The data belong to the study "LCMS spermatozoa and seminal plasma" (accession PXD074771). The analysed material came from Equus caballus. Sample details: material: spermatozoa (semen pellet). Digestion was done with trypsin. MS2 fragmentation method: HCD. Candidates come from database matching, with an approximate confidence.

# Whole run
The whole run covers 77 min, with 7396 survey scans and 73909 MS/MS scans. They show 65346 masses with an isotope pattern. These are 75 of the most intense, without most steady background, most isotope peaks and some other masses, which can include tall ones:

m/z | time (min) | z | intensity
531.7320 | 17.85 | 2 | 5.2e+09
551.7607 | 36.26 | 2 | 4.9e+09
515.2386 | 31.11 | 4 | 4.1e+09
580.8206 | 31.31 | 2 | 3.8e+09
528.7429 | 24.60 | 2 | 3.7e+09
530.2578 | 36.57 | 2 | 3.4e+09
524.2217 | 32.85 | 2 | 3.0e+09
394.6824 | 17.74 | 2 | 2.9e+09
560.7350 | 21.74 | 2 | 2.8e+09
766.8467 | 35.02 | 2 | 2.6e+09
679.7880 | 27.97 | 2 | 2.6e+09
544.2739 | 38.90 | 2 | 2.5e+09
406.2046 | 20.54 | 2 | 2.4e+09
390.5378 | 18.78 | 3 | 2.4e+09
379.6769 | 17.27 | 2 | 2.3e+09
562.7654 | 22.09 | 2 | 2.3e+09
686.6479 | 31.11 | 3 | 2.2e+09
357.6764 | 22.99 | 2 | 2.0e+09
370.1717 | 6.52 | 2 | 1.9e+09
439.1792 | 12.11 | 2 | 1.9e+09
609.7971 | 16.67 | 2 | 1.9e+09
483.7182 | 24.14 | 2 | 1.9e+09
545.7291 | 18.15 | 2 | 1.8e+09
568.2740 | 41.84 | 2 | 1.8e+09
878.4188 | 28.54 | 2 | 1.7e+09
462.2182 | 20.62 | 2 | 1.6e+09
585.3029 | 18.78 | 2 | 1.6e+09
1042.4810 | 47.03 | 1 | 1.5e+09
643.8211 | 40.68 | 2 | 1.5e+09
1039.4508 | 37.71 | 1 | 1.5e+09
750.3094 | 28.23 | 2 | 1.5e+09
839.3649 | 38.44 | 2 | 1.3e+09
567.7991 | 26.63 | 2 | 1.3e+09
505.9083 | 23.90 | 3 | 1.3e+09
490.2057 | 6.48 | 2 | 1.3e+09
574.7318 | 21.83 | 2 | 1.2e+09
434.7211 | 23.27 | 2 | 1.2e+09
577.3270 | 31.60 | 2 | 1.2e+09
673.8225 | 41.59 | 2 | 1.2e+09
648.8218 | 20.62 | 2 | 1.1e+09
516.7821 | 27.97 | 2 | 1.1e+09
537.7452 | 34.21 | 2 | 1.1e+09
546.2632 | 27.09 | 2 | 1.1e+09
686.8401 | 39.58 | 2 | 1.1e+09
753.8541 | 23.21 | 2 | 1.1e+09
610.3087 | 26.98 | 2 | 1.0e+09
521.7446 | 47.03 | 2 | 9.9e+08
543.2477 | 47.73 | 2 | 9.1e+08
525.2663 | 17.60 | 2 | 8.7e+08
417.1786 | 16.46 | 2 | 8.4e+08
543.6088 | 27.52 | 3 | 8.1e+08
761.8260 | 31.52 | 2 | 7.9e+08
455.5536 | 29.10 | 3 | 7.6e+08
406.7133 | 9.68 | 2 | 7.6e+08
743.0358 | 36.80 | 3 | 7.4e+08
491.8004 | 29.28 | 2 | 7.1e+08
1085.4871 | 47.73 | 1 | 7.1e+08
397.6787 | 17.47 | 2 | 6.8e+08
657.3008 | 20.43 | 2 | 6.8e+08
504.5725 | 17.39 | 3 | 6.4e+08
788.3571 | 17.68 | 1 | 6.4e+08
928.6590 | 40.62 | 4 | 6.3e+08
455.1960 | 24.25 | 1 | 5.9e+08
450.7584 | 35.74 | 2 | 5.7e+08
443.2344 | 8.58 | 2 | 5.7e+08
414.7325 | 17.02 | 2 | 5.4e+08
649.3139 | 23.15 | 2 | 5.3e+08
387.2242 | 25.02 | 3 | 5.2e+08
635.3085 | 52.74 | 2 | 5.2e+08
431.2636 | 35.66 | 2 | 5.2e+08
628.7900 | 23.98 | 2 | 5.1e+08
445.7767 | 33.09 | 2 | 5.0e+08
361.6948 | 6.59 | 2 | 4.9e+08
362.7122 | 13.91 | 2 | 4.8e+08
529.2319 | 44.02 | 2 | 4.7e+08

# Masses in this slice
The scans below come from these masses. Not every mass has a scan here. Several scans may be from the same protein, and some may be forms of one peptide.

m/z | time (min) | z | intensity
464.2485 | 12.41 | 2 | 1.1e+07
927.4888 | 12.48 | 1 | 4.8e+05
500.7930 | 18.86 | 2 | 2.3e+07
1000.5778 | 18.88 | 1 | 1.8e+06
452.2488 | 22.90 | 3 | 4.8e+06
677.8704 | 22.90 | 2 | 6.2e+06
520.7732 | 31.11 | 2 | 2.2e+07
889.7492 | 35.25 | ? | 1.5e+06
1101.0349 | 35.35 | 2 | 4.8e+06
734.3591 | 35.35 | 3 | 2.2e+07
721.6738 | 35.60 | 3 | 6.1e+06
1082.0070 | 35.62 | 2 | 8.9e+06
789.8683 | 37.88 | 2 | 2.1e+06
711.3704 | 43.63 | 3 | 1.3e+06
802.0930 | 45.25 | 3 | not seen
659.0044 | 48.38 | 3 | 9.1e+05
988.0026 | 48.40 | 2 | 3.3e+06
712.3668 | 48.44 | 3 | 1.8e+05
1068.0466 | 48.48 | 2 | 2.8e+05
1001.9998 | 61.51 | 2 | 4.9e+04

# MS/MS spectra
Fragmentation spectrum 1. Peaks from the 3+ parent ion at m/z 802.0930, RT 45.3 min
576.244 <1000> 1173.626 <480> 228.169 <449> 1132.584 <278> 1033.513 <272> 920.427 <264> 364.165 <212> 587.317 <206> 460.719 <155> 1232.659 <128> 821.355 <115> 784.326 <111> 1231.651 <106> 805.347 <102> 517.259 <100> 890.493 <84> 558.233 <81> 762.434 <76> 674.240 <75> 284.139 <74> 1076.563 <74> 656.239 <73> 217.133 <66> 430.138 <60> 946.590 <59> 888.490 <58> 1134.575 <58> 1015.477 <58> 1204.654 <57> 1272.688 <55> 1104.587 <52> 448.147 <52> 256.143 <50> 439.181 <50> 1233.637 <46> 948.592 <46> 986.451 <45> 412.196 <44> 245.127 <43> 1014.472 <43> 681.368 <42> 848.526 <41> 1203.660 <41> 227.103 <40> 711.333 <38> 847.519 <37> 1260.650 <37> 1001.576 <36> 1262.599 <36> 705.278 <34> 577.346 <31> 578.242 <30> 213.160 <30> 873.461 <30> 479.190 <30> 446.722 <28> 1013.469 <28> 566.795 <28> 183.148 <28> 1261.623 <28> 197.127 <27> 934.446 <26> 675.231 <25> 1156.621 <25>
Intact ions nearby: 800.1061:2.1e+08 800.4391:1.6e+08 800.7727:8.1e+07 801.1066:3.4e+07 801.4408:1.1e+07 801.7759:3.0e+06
Proposed sequence: LRC(+57.02)DFEVLVVPWQNTSSLLK [90%]
From: Cystatin E/M (CST6, A0A9L0R179)
Fragment ions:
m/z 412.196: internal PWQ
m/z 460.719: b_7++
m/z 517.259: b_8++
m/z 566.795: b_9++
m/z 587.317: y_10++
m/z 762.434: y_7+
m/z 821.355: b_6+
m/z 873.461: y_8-NH3+
m/z 890.493: y_8+
m/z 920.427: b_7+
m/z 1033.513: b_8+
m/z 1076.563: y_9+
m/z 1104.587: a_9+
m/z 1132.584: b_9+
m/z 1173.626: y_10+
m/z 1203.660: a_10+
m/z 1204.654: a_10+ M+1
m/z 1231.651: b_10+
m/z 1232.659: b_10+ M+1
m/z 1272.688: y_11+

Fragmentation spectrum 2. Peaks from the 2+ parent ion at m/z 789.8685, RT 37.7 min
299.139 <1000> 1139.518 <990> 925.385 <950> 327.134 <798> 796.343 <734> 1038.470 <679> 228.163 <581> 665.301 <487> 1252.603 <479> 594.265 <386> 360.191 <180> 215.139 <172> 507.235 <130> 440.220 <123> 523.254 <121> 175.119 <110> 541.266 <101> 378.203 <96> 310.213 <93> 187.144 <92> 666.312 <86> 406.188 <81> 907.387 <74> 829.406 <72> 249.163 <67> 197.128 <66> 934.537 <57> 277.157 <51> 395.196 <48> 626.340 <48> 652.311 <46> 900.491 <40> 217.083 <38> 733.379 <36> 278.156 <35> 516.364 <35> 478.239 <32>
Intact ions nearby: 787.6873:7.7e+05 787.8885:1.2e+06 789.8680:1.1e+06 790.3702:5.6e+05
Proposed sequence: YYLTLEMASTAC(+57.02)R [99%]
From: Cystatin E/M (CST6, A0A9L0R179)
Fragment ions:
m/z 175.119: y_1+
m/z 187.144: internal LT-CO
m/z 197.128: internal LT-H2O
m/z 215.139: internal LT
m/z 299.139: a_2+
m/z 327.134: b_2+
m/z 360.191: internal YLT-H2O
m/z 378.203: internal YLT
m/z 406.188: y_3+
m/z 440.220: b_3+
m/z 507.235: y_4+
m/z 523.254: b_4-H2O+
m/z 541.266: b_4+
m/z 594.265: y_5+
m/z 665.301: y_6+
m/z 796.343: y_7+
m/z 925.385: y_8+
m/z 1038.470: y_9+
m/z 1139.518: y_10+
m/z 1252.603: y_11+

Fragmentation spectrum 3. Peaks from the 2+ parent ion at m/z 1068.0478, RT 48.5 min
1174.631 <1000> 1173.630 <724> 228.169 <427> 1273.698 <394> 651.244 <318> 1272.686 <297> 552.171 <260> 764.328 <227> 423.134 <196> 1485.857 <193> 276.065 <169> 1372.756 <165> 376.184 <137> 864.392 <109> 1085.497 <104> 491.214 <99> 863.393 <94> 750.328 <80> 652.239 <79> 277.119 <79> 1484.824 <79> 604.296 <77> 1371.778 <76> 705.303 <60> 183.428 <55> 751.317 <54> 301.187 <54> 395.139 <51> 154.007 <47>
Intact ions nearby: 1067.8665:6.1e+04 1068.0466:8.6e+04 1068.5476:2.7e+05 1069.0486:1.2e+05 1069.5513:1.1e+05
Against scan 1, this peptide measures about 269.18 Da lighter. Recurring here: that scan's y_10+ and y_11+. Shifted by that mass: scan 1's b_6+ to 552.171 (b_4+ here), b_7+ to 651.244 (b_5+ here), b_8+ to 764.328 (b_6+ here), b_9+ to 863.393 (b_7+ here).
Proposed sequence: C(+57.02)DFEVLVVPWQNTSSLLK [90%]
From: Cystatin E/M (CST6, A0A9L0R179)
Fragment ions:
m/z 276.065: b_2+
m/z 277.119: internal FE
m/z 376.184: internal FEV
m/z 395.139: a_3+
m/z 423.134: b_3+
m/z 491.214: internal DFEV
m/z 552.171: b_4+
m/z 651.244: b_5+
m/z 764.328: b_6+
m/z 863.393: b_7+
m/z 1173.630: y_10+
m/z 1174.631: y_10+ M+1
m/z 1272.686: y_11+
m/z 1273.698: y_11+ M+1
m/z 1371.778: y_12+
m/z 1484.824: y_13+

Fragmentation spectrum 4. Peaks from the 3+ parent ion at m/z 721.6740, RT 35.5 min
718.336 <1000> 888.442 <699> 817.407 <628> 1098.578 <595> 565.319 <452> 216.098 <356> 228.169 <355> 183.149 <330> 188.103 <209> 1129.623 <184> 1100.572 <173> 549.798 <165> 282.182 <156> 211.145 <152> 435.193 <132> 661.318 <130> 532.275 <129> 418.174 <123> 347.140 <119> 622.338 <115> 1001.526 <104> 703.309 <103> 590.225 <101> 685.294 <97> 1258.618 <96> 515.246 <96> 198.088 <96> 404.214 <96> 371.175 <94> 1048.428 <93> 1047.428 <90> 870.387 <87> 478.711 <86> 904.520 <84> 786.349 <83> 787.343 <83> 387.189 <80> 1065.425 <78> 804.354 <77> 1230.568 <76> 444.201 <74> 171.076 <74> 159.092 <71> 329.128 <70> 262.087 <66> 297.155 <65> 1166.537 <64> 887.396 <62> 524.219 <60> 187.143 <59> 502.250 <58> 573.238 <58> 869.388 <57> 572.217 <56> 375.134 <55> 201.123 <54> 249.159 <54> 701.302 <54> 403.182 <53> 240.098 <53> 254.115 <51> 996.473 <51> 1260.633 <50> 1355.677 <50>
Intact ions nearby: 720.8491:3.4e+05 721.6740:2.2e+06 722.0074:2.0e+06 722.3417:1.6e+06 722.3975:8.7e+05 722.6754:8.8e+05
Proposed sequence: NTMAGDLTTC(+57.02)PLAVGEQQEK [99%]
From: Cystatin E/M (CST6, A0A9L0R179)
Fragment ions:
m/z 183.149: internal PL-CO
m/z 188.103: a_2+
m/z 198.088: b_2-H2O+
m/z 211.145: internal PL
m/z 216.098: b_2+
m/z 262.087: internal TC(+57.02)
m/z 282.182: internal PLA
m/z 329.128: b_3-H2O+
m/z 347.140: b_3+
m/z 371.175: internal C(+57.02)PL
m/z 375.134: internal MAGD
m/z 387.189: y_3-NH3+
m/z 404.214: y_3+
m/z 418.174: b_4+
m/z 515.246: y_4-NH3+
m/z 532.275: y_4+
m/z 549.798: y_10++
m/z 572.217: b_6-H2O+
m/z 590.225: b_6+
m/z 661.318: y_5+
m/z 685.294: b_7-H2O+
m/z 701.302: y_6-NH3+
m/z 703.309: b_7+
m/z 718.336: y_6+
m/z 786.349: b_8-H2O+
m/z 804.354: b_8+
m/z 817.407: y_7+
m/z 887.396: b_9-H2O+
m/z 888.442: y_8+
m/z 1001.526: y_9+
m/z 1047.428: b_10-H2O+
m/z 1048.428: b_10-H2O+ M+1
m/z 1065.425: b_10+
m/z 1098.578: y_10+
m/z 1258.618: y_11+

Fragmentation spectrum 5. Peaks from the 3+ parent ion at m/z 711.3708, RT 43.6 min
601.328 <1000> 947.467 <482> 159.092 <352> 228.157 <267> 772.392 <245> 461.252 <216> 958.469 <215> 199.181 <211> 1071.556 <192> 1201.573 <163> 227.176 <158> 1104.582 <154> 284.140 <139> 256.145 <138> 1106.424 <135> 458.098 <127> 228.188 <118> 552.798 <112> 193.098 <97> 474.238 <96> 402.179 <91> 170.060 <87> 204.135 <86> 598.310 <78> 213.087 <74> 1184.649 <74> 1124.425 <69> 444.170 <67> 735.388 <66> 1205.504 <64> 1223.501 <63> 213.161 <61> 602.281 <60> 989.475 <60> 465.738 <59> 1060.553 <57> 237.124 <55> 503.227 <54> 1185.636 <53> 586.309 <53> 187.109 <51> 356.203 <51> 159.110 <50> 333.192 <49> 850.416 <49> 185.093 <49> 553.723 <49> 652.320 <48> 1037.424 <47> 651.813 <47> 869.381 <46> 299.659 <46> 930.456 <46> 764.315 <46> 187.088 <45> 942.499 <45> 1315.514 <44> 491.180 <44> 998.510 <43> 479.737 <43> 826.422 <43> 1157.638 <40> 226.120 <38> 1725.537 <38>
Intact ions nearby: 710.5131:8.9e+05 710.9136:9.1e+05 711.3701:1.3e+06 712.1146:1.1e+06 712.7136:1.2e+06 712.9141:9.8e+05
Proposed sequence: RNPAFWWLIPDTADTTVK selected as M+1 [90%]
From: Deoxyribonuclease-1 (DNASE1, Q4AEE3)
Fragment ions:
m/z 159.092: Imm-W
m/z 474.238: y_9++
m/z 479.737: b_7++
m/z 586.309: b_5+
m/z 735.388: y_7+
m/z 772.392: b_6+
m/z 850.416: y_8+
m/z 947.467: y_9+
m/z 958.469: b_7+
m/z 1060.553: y_10+
m/z 1071.556: b_8+
m/z 1184.649: b_9+

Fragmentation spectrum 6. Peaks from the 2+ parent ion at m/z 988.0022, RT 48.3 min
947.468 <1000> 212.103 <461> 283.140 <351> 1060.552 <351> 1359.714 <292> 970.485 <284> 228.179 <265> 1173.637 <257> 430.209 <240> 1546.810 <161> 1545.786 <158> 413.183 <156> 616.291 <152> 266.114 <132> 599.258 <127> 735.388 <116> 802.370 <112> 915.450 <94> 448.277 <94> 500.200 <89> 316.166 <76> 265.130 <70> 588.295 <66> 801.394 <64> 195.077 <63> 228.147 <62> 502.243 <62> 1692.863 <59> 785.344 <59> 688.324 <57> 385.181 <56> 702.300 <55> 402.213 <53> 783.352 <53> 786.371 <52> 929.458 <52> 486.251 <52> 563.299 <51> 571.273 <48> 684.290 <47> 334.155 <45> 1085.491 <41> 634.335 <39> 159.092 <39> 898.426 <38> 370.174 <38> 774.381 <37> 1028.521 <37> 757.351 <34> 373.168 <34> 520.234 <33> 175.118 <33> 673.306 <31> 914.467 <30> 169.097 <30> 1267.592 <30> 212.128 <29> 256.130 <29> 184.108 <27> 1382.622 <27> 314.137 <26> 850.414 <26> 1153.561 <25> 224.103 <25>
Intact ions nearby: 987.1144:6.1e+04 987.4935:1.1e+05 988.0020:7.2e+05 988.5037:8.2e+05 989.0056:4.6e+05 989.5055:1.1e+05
Proposed sequence: NPAFWWLIPDTADTTVK [99%]
From: Deoxyribonuclease-1 (DNASE1, Q4AEE3)
Fragment ions:
m/z 159.092: Imm-W
m/z 169.097: internal PA
m/z 184.108: a_2+
m/z 195.077: b_2-NH3+
m/z 212.103: b_2+
m/z 265.130: b_3-H2O+
m/z 266.114: b_3-NH3+
m/z 283.140: b_3+
m/z 314.137: internal PDT
m/z 316.166: internal PAF
m/z 334.155: internal FW
m/z 373.168: internal WW
m/z 402.213: a_4+
m/z 413.183: b_4-NH3+
m/z 430.209: b_4+
m/z 448.277: y_4+
m/z 486.251: internal WWL
m/z 500.200: internal PDTAD
m/z 502.243: internal PAFW
m/z 520.234: internal FWW
m/z 563.299: y_5+
m/z 588.295: a_5+
m/z 599.258: b_5-NH3+
m/z 616.291: b_5+
m/z 634.335: y_6+
m/z 688.324: internal PAFWW
m/z 735.388: y_7+
m/z 785.344: b_6-NH3+
m/z 802.370: b_6+
m/z 850.414: y_8+
m/z 898.426: b_7-NH3+
m/z 915.450: b_7+
m/z 929.458: y_9-H2O+
m/z 947.468: y_9+
m/z 1060.552: y_10+
m/z 1173.637: y_11+
m/z 1359.714: y_12+
m/z 1545.786: y_13+
m/z 1692.863: y_14+

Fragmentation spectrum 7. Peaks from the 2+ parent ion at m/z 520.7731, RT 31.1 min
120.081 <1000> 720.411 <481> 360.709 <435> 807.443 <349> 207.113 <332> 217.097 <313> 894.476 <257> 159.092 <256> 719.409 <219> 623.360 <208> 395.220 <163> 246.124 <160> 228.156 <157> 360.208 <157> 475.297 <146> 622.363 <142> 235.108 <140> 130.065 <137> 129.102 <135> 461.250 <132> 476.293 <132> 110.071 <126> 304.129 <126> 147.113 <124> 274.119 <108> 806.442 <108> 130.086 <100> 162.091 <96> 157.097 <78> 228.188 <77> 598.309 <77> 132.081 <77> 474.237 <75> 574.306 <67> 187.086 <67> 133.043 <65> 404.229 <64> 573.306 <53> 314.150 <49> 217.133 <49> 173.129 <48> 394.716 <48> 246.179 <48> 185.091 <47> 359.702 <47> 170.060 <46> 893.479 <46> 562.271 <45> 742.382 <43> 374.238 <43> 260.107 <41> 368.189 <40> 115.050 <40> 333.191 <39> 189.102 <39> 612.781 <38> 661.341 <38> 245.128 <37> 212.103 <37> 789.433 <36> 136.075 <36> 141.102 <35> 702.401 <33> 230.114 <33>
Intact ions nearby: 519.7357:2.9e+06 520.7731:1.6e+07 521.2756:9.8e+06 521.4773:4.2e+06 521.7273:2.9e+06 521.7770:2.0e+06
Proposed sequence: FSSPFTQVK [99%]
From: Deoxyribonuclease-1 (DNASE1, Q4AEE3)
Fragment ions:
m/z 120.081: Imm-F
m/z 129.102: y_1-H2O+
m/z 130.086: y_1-NH3+
m/z 147.113: y_1+
m/z 207.113: a_2+
m/z 217.097: b_2-H2O+
m/z 235.108: b_2+
m/z 246.179: y_2+
m/z 304.129: b_3-H2O+
m/z 360.208: y_6++
m/z 374.238: y_3+
m/z 394.716: y_7-H2O++
m/z 474.237: internal PFTQ
m/z 573.306: internal PFTQV
m/z 622.363: y_5+
m/z 719.409: y_6+
m/z 806.442: y_7+
m/z 893.479: y_8+

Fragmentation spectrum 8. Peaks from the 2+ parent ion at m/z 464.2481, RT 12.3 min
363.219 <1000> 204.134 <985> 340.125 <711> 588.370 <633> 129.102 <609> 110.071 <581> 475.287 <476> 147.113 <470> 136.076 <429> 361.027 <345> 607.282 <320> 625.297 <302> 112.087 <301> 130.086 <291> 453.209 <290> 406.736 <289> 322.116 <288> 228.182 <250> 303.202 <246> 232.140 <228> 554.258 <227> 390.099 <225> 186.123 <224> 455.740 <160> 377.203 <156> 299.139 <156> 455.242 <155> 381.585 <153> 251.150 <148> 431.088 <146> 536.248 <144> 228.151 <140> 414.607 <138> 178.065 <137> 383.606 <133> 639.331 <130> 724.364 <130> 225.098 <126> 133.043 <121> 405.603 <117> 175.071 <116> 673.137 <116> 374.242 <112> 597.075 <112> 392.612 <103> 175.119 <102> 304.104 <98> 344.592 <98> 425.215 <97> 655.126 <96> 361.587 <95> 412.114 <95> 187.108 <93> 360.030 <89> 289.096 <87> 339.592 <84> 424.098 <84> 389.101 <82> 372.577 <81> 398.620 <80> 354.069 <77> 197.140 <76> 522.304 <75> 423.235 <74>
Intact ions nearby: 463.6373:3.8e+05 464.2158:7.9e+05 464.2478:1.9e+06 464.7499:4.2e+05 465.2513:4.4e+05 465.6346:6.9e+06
Proposed sequence: DSHLTAVGK [99%]
From: Deoxyribonuclease-1 (DNASE1, Q4AEE3)
Fragment ions:
m/z 110.071: Imm-H
m/z 129.102: y_1-H2O+
m/z 130.086: y_1-NH3+
m/z 147.113: y_1+
m/z 175.071: a_2+
m/z 186.123: y_2-H2O+
m/z 187.108: y_2-NH3+
m/z 204.134: y_2+
m/z 225.098: internal SH
m/z 251.150: internal HL
m/z 303.202: y_3+
m/z 322.116: b_3-H2O+
m/z 340.125: b_3+
m/z 363.219: y_7++
m/z 374.242: y_4+
m/z 406.736: y_8++
m/z 423.235: internal HLTA
m/z 425.215: a_4+
m/z 453.209: b_4+
m/z 455.242: p-H2O++
m/z 455.740: p-NH3++
m/z 475.287: y_5+
m/z 536.248: b_5-H2O+
m/z 554.258: b_5+
m/z 588.370: y_6+
m/z 607.282: b_6-H2O+
m/z 625.297: b_6+
m/z 724.364: b_7+

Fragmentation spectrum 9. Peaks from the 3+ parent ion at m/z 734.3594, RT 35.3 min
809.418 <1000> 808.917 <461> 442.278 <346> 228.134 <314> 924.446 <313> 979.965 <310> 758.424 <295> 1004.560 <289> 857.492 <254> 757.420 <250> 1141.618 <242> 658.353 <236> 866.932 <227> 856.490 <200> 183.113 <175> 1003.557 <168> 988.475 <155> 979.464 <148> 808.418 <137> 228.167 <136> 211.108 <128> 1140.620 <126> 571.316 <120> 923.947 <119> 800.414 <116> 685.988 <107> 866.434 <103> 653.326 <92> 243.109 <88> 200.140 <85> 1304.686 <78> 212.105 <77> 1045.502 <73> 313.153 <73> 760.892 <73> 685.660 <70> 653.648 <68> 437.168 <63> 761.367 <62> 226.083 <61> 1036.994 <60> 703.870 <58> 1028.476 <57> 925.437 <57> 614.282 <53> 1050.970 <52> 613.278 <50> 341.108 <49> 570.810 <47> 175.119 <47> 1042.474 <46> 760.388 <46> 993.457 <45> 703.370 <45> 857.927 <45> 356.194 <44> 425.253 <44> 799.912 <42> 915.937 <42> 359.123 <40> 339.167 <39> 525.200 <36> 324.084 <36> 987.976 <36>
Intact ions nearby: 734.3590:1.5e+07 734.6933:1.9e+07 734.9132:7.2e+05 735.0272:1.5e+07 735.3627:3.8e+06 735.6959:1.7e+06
Proposed sequence: LNQDDPNTYHFVVSEPLGR [99%]
From: Deoxyribonuclease-1 (DNASE1, Q4AEE3)
Fragment ions:
m/z 175.119: y_1+
m/z 200.140: a_2+
m/z 211.108: b_2-NH3+
m/z 228.134: b_2+
m/z 313.153: internal PNT
m/z 339.167: b_3-NH3+
m/z 356.194: b_3+
m/z 359.123: internal QDD
m/z 425.253: y_4-NH3+
m/z 442.278: y_4+
m/z 570.810: y_10++
m/z 571.316: y_5+
m/z 613.278: internal PNTYH
m/z 658.353: y_6+
m/z 757.420: y_7+
m/z 808.418: y_14++
m/z 856.490: y_8+
m/z 1003.557: y_9+
m/z 1140.620: y_10+

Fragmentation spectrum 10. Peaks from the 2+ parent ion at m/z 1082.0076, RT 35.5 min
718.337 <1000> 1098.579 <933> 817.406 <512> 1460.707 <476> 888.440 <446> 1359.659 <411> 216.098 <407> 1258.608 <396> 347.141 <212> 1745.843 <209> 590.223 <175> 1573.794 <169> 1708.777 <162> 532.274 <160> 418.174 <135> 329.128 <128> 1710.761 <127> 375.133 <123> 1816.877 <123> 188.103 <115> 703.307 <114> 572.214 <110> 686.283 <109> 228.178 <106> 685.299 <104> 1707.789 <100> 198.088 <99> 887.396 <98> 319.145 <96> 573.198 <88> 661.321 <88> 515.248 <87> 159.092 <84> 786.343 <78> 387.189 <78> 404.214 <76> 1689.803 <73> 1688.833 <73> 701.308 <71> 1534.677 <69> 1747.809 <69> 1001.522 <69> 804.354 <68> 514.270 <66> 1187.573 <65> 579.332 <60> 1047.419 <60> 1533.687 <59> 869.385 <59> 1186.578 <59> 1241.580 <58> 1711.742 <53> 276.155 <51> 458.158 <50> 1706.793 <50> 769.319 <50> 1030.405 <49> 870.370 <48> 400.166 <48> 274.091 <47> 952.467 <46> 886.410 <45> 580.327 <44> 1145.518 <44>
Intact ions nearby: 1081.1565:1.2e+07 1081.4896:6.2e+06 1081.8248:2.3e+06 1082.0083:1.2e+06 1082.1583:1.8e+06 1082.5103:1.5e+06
The same neutral mass as scan 4, at another charge and at about the same time. Recurring here: that scan's y_4+, y_5+, y_6+, y_7+, y_8+, y_9+, y_10+ and y_11+.
Proposed sequence: NTMAGDLTTC(+57.02)PLAVGEQQEK [99%]
From: Cystatin E/M (CST6, A0A9L0R179)
Fragment ions:
m/z 188.103: a_2+
m/z 198.088: b_2-H2O+
m/z 216.098: b_2+
m/z 276.155: y_2+
m/z 319.145: a_3+
m/z 329.128: b_3-H2O+
m/z 347.141: b_3+
m/z 375.133: internal MAGD
m/z 387.189: y_3-NH3+
m/z 400.166: b_4-H2O+
m/z 404.214: y_3+
m/z 418.174: b_4+
m/z 515.248: y_4-NH3+
m/z 532.274: y_4+
m/z 572.214: b_6-H2O+
m/z 573.198: b_6-NH3+
m/z 590.223: b_6+
m/z 661.321: y_5+
m/z 685.299: b_7-H2O+
m/z 686.283: b_7-NH3+
m/z 701.308: y_6-NH3+
m/z 703.307: b_7+
m/z 718.337: y_6+
m/z 786.343: b_8-H2O+
m/z 804.354: b_8+
m/z 817.406: y_7+
m/z 887.396: b_9-H2O+
m/z 888.440: y_8+
m/z 1001.522: y_9+
m/z 1047.419: b_10-H2O+
m/z 1098.579: y_10+
m/z 1241.580: y_11-NH3+
m/z 1258.608: y_11+
m/z 1359.659: y_12+
m/z 1460.707: y_13+
m/z 1573.794: y_14+
m/z 1688.833: y_15+
m/z 1745.843: y_16+
m/z 1816.877: y_17+

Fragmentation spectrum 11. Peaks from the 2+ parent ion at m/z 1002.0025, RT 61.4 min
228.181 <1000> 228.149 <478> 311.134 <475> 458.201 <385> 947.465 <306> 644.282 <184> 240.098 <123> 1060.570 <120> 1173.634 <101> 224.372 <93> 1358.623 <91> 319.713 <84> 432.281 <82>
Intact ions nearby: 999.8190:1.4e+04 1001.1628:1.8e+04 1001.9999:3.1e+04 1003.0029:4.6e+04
Proposed sequence: (+27.99)-NPAFWWLIPDTADTTVK [40%]
From: Deoxyribonuclease-1 (DNASE1, Q4AEE3), if the peptide is right
Fragment ions:
m/z 240.098: b_2+
m/z 311.134: b_3+
m/z 458.201: b_4+
m/z 644.282: b_5+
m/z 947.465: y_9+
m/z 1173.634: y_11+

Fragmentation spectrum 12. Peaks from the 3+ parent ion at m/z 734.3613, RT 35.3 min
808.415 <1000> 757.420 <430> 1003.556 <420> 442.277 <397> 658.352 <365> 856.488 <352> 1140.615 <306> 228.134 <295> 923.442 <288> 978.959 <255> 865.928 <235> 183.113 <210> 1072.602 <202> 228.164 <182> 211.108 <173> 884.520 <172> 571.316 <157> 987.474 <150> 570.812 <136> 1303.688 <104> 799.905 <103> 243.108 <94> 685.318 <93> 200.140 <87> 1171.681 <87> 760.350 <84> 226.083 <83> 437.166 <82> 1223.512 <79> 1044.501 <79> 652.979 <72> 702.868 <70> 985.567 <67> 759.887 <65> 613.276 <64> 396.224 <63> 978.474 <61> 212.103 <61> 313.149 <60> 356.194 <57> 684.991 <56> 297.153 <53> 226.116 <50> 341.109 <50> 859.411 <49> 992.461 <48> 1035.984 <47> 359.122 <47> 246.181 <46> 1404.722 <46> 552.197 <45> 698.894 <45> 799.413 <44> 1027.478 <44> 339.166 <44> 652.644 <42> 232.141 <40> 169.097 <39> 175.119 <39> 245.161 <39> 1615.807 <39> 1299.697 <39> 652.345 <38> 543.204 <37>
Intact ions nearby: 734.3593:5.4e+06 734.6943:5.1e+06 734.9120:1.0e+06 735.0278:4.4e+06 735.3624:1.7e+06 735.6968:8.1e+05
Same precursor as scan 9 and at about the same time. The peaks in common include that scan's y_5+, y_6+, y_7+, y_8+, y_9+, y_10+, y_10++ and y_14++.
Proposed sequence: LNQDDPNTYHFVVSEPLGR [99%]
From: Deoxyribonuclease-1 (DNASE1, Q4AEE3)
Fragment ions:
m/z 175.119: y_1+
m/z 200.140: a_2+
m/z 211.108: b_2-NH3+
m/z 212.103: internal PN
m/z 228.134: b_2+
m/z 232.141: y_2+
m/z 243.108: internal NQ
m/z 313.149: internal PNT
m/z 339.166: b_3-NH3+
m/z 356.194: b_3+
m/z 359.122: internal QDD
m/z 442.277: y_4+
m/z 570.812: y_10++
m/z 571.316: y_5+
m/z 613.276: internal PNTYH
m/z 652.345: y_11++
m/z 658.352: y_6+
m/z 702.868: y_12++
m/z 757.420: y_7+
m/z 759.887: y_13++
m/z 799.413: y_14-H2O++
m/z 799.905: y_14-NH3++
m/z 808.415: y_14++
m/z 856.488: y_8+
m/z 865.928: y_15++
m/z 923.442: y_16++
m/z 978.474: y_17-H2O++
m/z 978.959: y_17-NH3++
m/z 987.474: y_17++
m/z 1003.556: y_9+
m/z 1035.984: y_18-NH3++
m/z 1044.501: y_18++
m/z 1140.615: y_10+
m/z 1303.688: y_11+
m/z 1404.722: y_12+
Likely interfering peptide: APQVSTPTLVEIGR, charge 2, m/z 734.41; its peaks: b_2+ 169.097, b_3+ 297.153, b_4+ 396.224, y_8+ 884.520, y_9+ 985.567, y_10+ 1072.602

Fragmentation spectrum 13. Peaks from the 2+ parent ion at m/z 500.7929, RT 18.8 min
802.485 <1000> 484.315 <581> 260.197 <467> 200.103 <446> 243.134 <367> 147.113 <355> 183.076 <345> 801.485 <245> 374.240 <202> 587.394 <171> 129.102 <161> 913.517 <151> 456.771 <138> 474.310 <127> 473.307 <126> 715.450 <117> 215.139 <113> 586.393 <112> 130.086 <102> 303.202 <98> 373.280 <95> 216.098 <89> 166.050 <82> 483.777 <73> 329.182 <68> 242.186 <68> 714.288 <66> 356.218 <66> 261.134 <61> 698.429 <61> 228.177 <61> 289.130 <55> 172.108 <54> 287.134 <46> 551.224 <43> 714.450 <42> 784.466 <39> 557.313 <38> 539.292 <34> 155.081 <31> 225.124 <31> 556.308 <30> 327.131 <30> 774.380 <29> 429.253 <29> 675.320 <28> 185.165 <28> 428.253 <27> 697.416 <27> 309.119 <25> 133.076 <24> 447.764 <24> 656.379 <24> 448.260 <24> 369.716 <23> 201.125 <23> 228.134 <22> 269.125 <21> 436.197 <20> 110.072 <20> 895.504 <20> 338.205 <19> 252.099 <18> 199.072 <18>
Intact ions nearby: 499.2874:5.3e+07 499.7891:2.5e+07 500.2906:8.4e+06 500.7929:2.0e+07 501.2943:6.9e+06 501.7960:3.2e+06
Proposed sequence: AQSQLVAGVK [99%]
From: Cystatin E/M (CST6, A0A9L0R179)
Fragment ions:
m/z 129.102: y_1-H2O+
m/z 130.086: y_1-NH3+
m/z 147.113: y_1+
m/z 172.108: a_2+
m/z 183.076: b_2-NH3+
m/z 200.103: b_2+
m/z 228.134: internal VAG
m/z 269.125: b_3-H2O+
m/z 287.134: b_3+
m/z 303.202: y_3+
m/z 329.182: internal SQL
m/z 374.240: y_4+
m/z 428.253: internal SQLV
m/z 473.307: y_5+
m/z 586.393: y_6+
m/z 714.450: y_7+
m/z 801.485: y_8+

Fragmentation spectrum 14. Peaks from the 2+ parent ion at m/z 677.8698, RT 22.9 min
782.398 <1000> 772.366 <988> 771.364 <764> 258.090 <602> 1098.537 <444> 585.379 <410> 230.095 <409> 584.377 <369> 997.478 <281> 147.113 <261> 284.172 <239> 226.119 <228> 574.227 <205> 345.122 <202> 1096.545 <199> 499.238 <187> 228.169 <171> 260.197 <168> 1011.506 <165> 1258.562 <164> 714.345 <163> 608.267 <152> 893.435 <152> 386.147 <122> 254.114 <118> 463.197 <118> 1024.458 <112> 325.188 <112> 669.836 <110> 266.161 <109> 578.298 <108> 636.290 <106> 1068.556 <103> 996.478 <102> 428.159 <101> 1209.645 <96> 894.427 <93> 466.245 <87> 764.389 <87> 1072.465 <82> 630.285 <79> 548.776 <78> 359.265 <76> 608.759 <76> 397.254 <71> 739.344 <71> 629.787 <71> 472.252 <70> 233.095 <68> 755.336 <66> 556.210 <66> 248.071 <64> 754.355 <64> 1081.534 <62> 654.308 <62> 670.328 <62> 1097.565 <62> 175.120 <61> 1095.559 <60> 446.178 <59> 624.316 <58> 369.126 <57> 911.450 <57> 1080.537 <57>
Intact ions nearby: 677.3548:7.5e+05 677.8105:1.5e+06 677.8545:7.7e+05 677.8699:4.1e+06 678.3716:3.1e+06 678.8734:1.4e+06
Proposed sequence: RDLSPSDPQVLK [90%]
From: Cystatin E/M (CST6, A0A9L0R179)
Fragment ions:
m/z 147.113: y_1+
m/z 260.197: y_2+
m/z 359.265: y_3+
m/z 472.252: b_4+
m/z 584.377: y_5+
m/z 771.364: b_7+
m/z 996.478: b_9+

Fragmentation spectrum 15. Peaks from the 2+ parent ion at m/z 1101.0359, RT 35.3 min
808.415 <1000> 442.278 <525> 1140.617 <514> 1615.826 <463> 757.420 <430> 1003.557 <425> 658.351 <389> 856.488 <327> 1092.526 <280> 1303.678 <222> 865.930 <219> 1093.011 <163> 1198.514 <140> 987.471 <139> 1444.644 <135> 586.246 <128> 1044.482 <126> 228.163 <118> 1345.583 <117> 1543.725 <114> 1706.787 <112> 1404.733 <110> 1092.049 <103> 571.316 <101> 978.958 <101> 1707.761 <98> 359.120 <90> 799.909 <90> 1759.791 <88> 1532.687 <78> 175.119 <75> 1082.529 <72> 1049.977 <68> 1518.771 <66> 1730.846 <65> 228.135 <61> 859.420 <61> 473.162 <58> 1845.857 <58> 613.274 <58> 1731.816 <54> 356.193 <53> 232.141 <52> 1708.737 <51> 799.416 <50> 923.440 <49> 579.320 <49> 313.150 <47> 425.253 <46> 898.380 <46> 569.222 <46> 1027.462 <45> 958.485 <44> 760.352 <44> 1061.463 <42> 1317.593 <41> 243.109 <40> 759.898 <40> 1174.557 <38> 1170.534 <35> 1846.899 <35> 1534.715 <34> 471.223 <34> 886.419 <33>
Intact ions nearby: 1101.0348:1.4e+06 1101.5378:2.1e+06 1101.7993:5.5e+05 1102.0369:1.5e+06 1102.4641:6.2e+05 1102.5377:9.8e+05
The same neutral mass as scan 9, at another charge and at about the same time. Shared peaks include that scan's y_4+, y_5+, y_6+, y_7+, y_8+, y_9+, y_10+ and y_14++.
Proposed sequence: LNQDDPNTYHFVVSEPLGR [99%]
From: Deoxyribonuclease-1 (DNASE1, Q4AEE3)
Fragment ions:
m/z 175.119: y_1+
m/z 228.135: b_2+
m/z 232.141: y_2+
m/z 243.109: internal NQ
m/z 313.150: internal PNT
m/z 356.193: b_3+
m/z 359.120: internal QDD
m/z 425.253: y_4-NH3+
m/z 442.278: y_4+
m/z 471.223: b_4+
m/z 473.162: internal NQDD
m/z 569.222: b_5-NH3+
m/z 571.316: y_5+
m/z 586.246: b_5+
m/z 613.274: internal PNTYH
m/z 658.351: y_6+
m/z 757.420: y_7+
m/z 799.416: y_14-H2O++
m/z 799.909: y_14-NH3++
m/z 808.415: y_14++
m/z 856.488: y_8+
m/z 865.930: y_15++
m/z 923.440: y_16++
m/z 978.958: y_17-NH3++
m/z 987.471: y_17++
m/z 1003.557: y_9+
m/z 1044.482: y_18++
m/z 1061.463: b_9+
m/z 1092.526: p-NH3++
m/z 1140.617: y_10+
m/z 1198.514: b_10+
m/z 1303.678: y_11+
m/z 1317.593: a_11+
m/z 1345.583: b_11+
m/z 1404.733: y_12+
m/z 1444.644: b_12+
m/z 1518.771: y_13+
m/z 1543.725: b_13+
m/z 1615.826: y_14+
m/z 1730.846: y_15+
m/z 1759.791: b_15+

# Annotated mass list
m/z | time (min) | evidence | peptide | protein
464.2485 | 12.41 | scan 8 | DSHLTAVGK | DNASE1
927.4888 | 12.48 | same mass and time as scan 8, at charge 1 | DSHLTAVGK | DNASE1
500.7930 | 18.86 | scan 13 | AQSQLVAGVK | CST6
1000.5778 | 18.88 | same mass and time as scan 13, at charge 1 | AQSQLVAGVK | CST6
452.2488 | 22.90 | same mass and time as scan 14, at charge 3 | RDLSPSDPQVLK | CST6
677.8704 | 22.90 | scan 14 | RDLSPSDPQVLK | CST6
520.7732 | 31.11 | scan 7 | FSSPFTQVK | DNASE1
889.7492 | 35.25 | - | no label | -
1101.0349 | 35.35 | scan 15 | LNQDDPNTYHFVVSEPLGR | DNASE1
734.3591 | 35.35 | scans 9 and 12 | LNQDDPNTYHFVVSEPLGR | DNASE1
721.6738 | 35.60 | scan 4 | NTMAGDLTTC(+57.02)PLAVGEQQEK | CST6
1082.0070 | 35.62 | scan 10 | NTMAGDLTTC(+57.02)PLAVGEQQEK | CST6
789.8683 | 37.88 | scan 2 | YYLTLEMASTAC(+57.02)R | CST6
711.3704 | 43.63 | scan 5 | RNPAFWWLIPDTADTTVK selected as M+1 | DNASE1
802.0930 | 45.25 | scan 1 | LRC(+57.02)DFEVLVVPWQNTSSLLK | CST6
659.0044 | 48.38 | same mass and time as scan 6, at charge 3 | NPAFWWLIPDTADTTVK | DNASE1
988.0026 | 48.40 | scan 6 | NPAFWWLIPDTADTTVK | DNASE1
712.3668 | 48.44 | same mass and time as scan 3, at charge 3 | C(+57.02)DFEVLVVPWQNTSSLLK | CST6
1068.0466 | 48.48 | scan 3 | C(+57.02)DFEVLVVPWQNTSSLLK | CST6
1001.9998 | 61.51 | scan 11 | (+27.99)-NPAFWWLIPDTADTTVK (only a guess) | DNASE1, if the peptide is right

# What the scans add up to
- Scans 1, 2, 3, 4, 10, 13 and 14: 6 peptides of Cystatin E/M (CST6, A0A9L0R179). These scans cover residues 41-52, 79-101 and 103-142 of its 149 residues.
- Scans 5, 6, 7, 8, 9, 12 and 15: 5 peptides of Deoxyribonuclease-1 (DNASE1, Q4AEE3). These scans cover residues 64-72, 77-95, 140-148 and 210-227 of its 282 residues. Scan 11 may belong here too.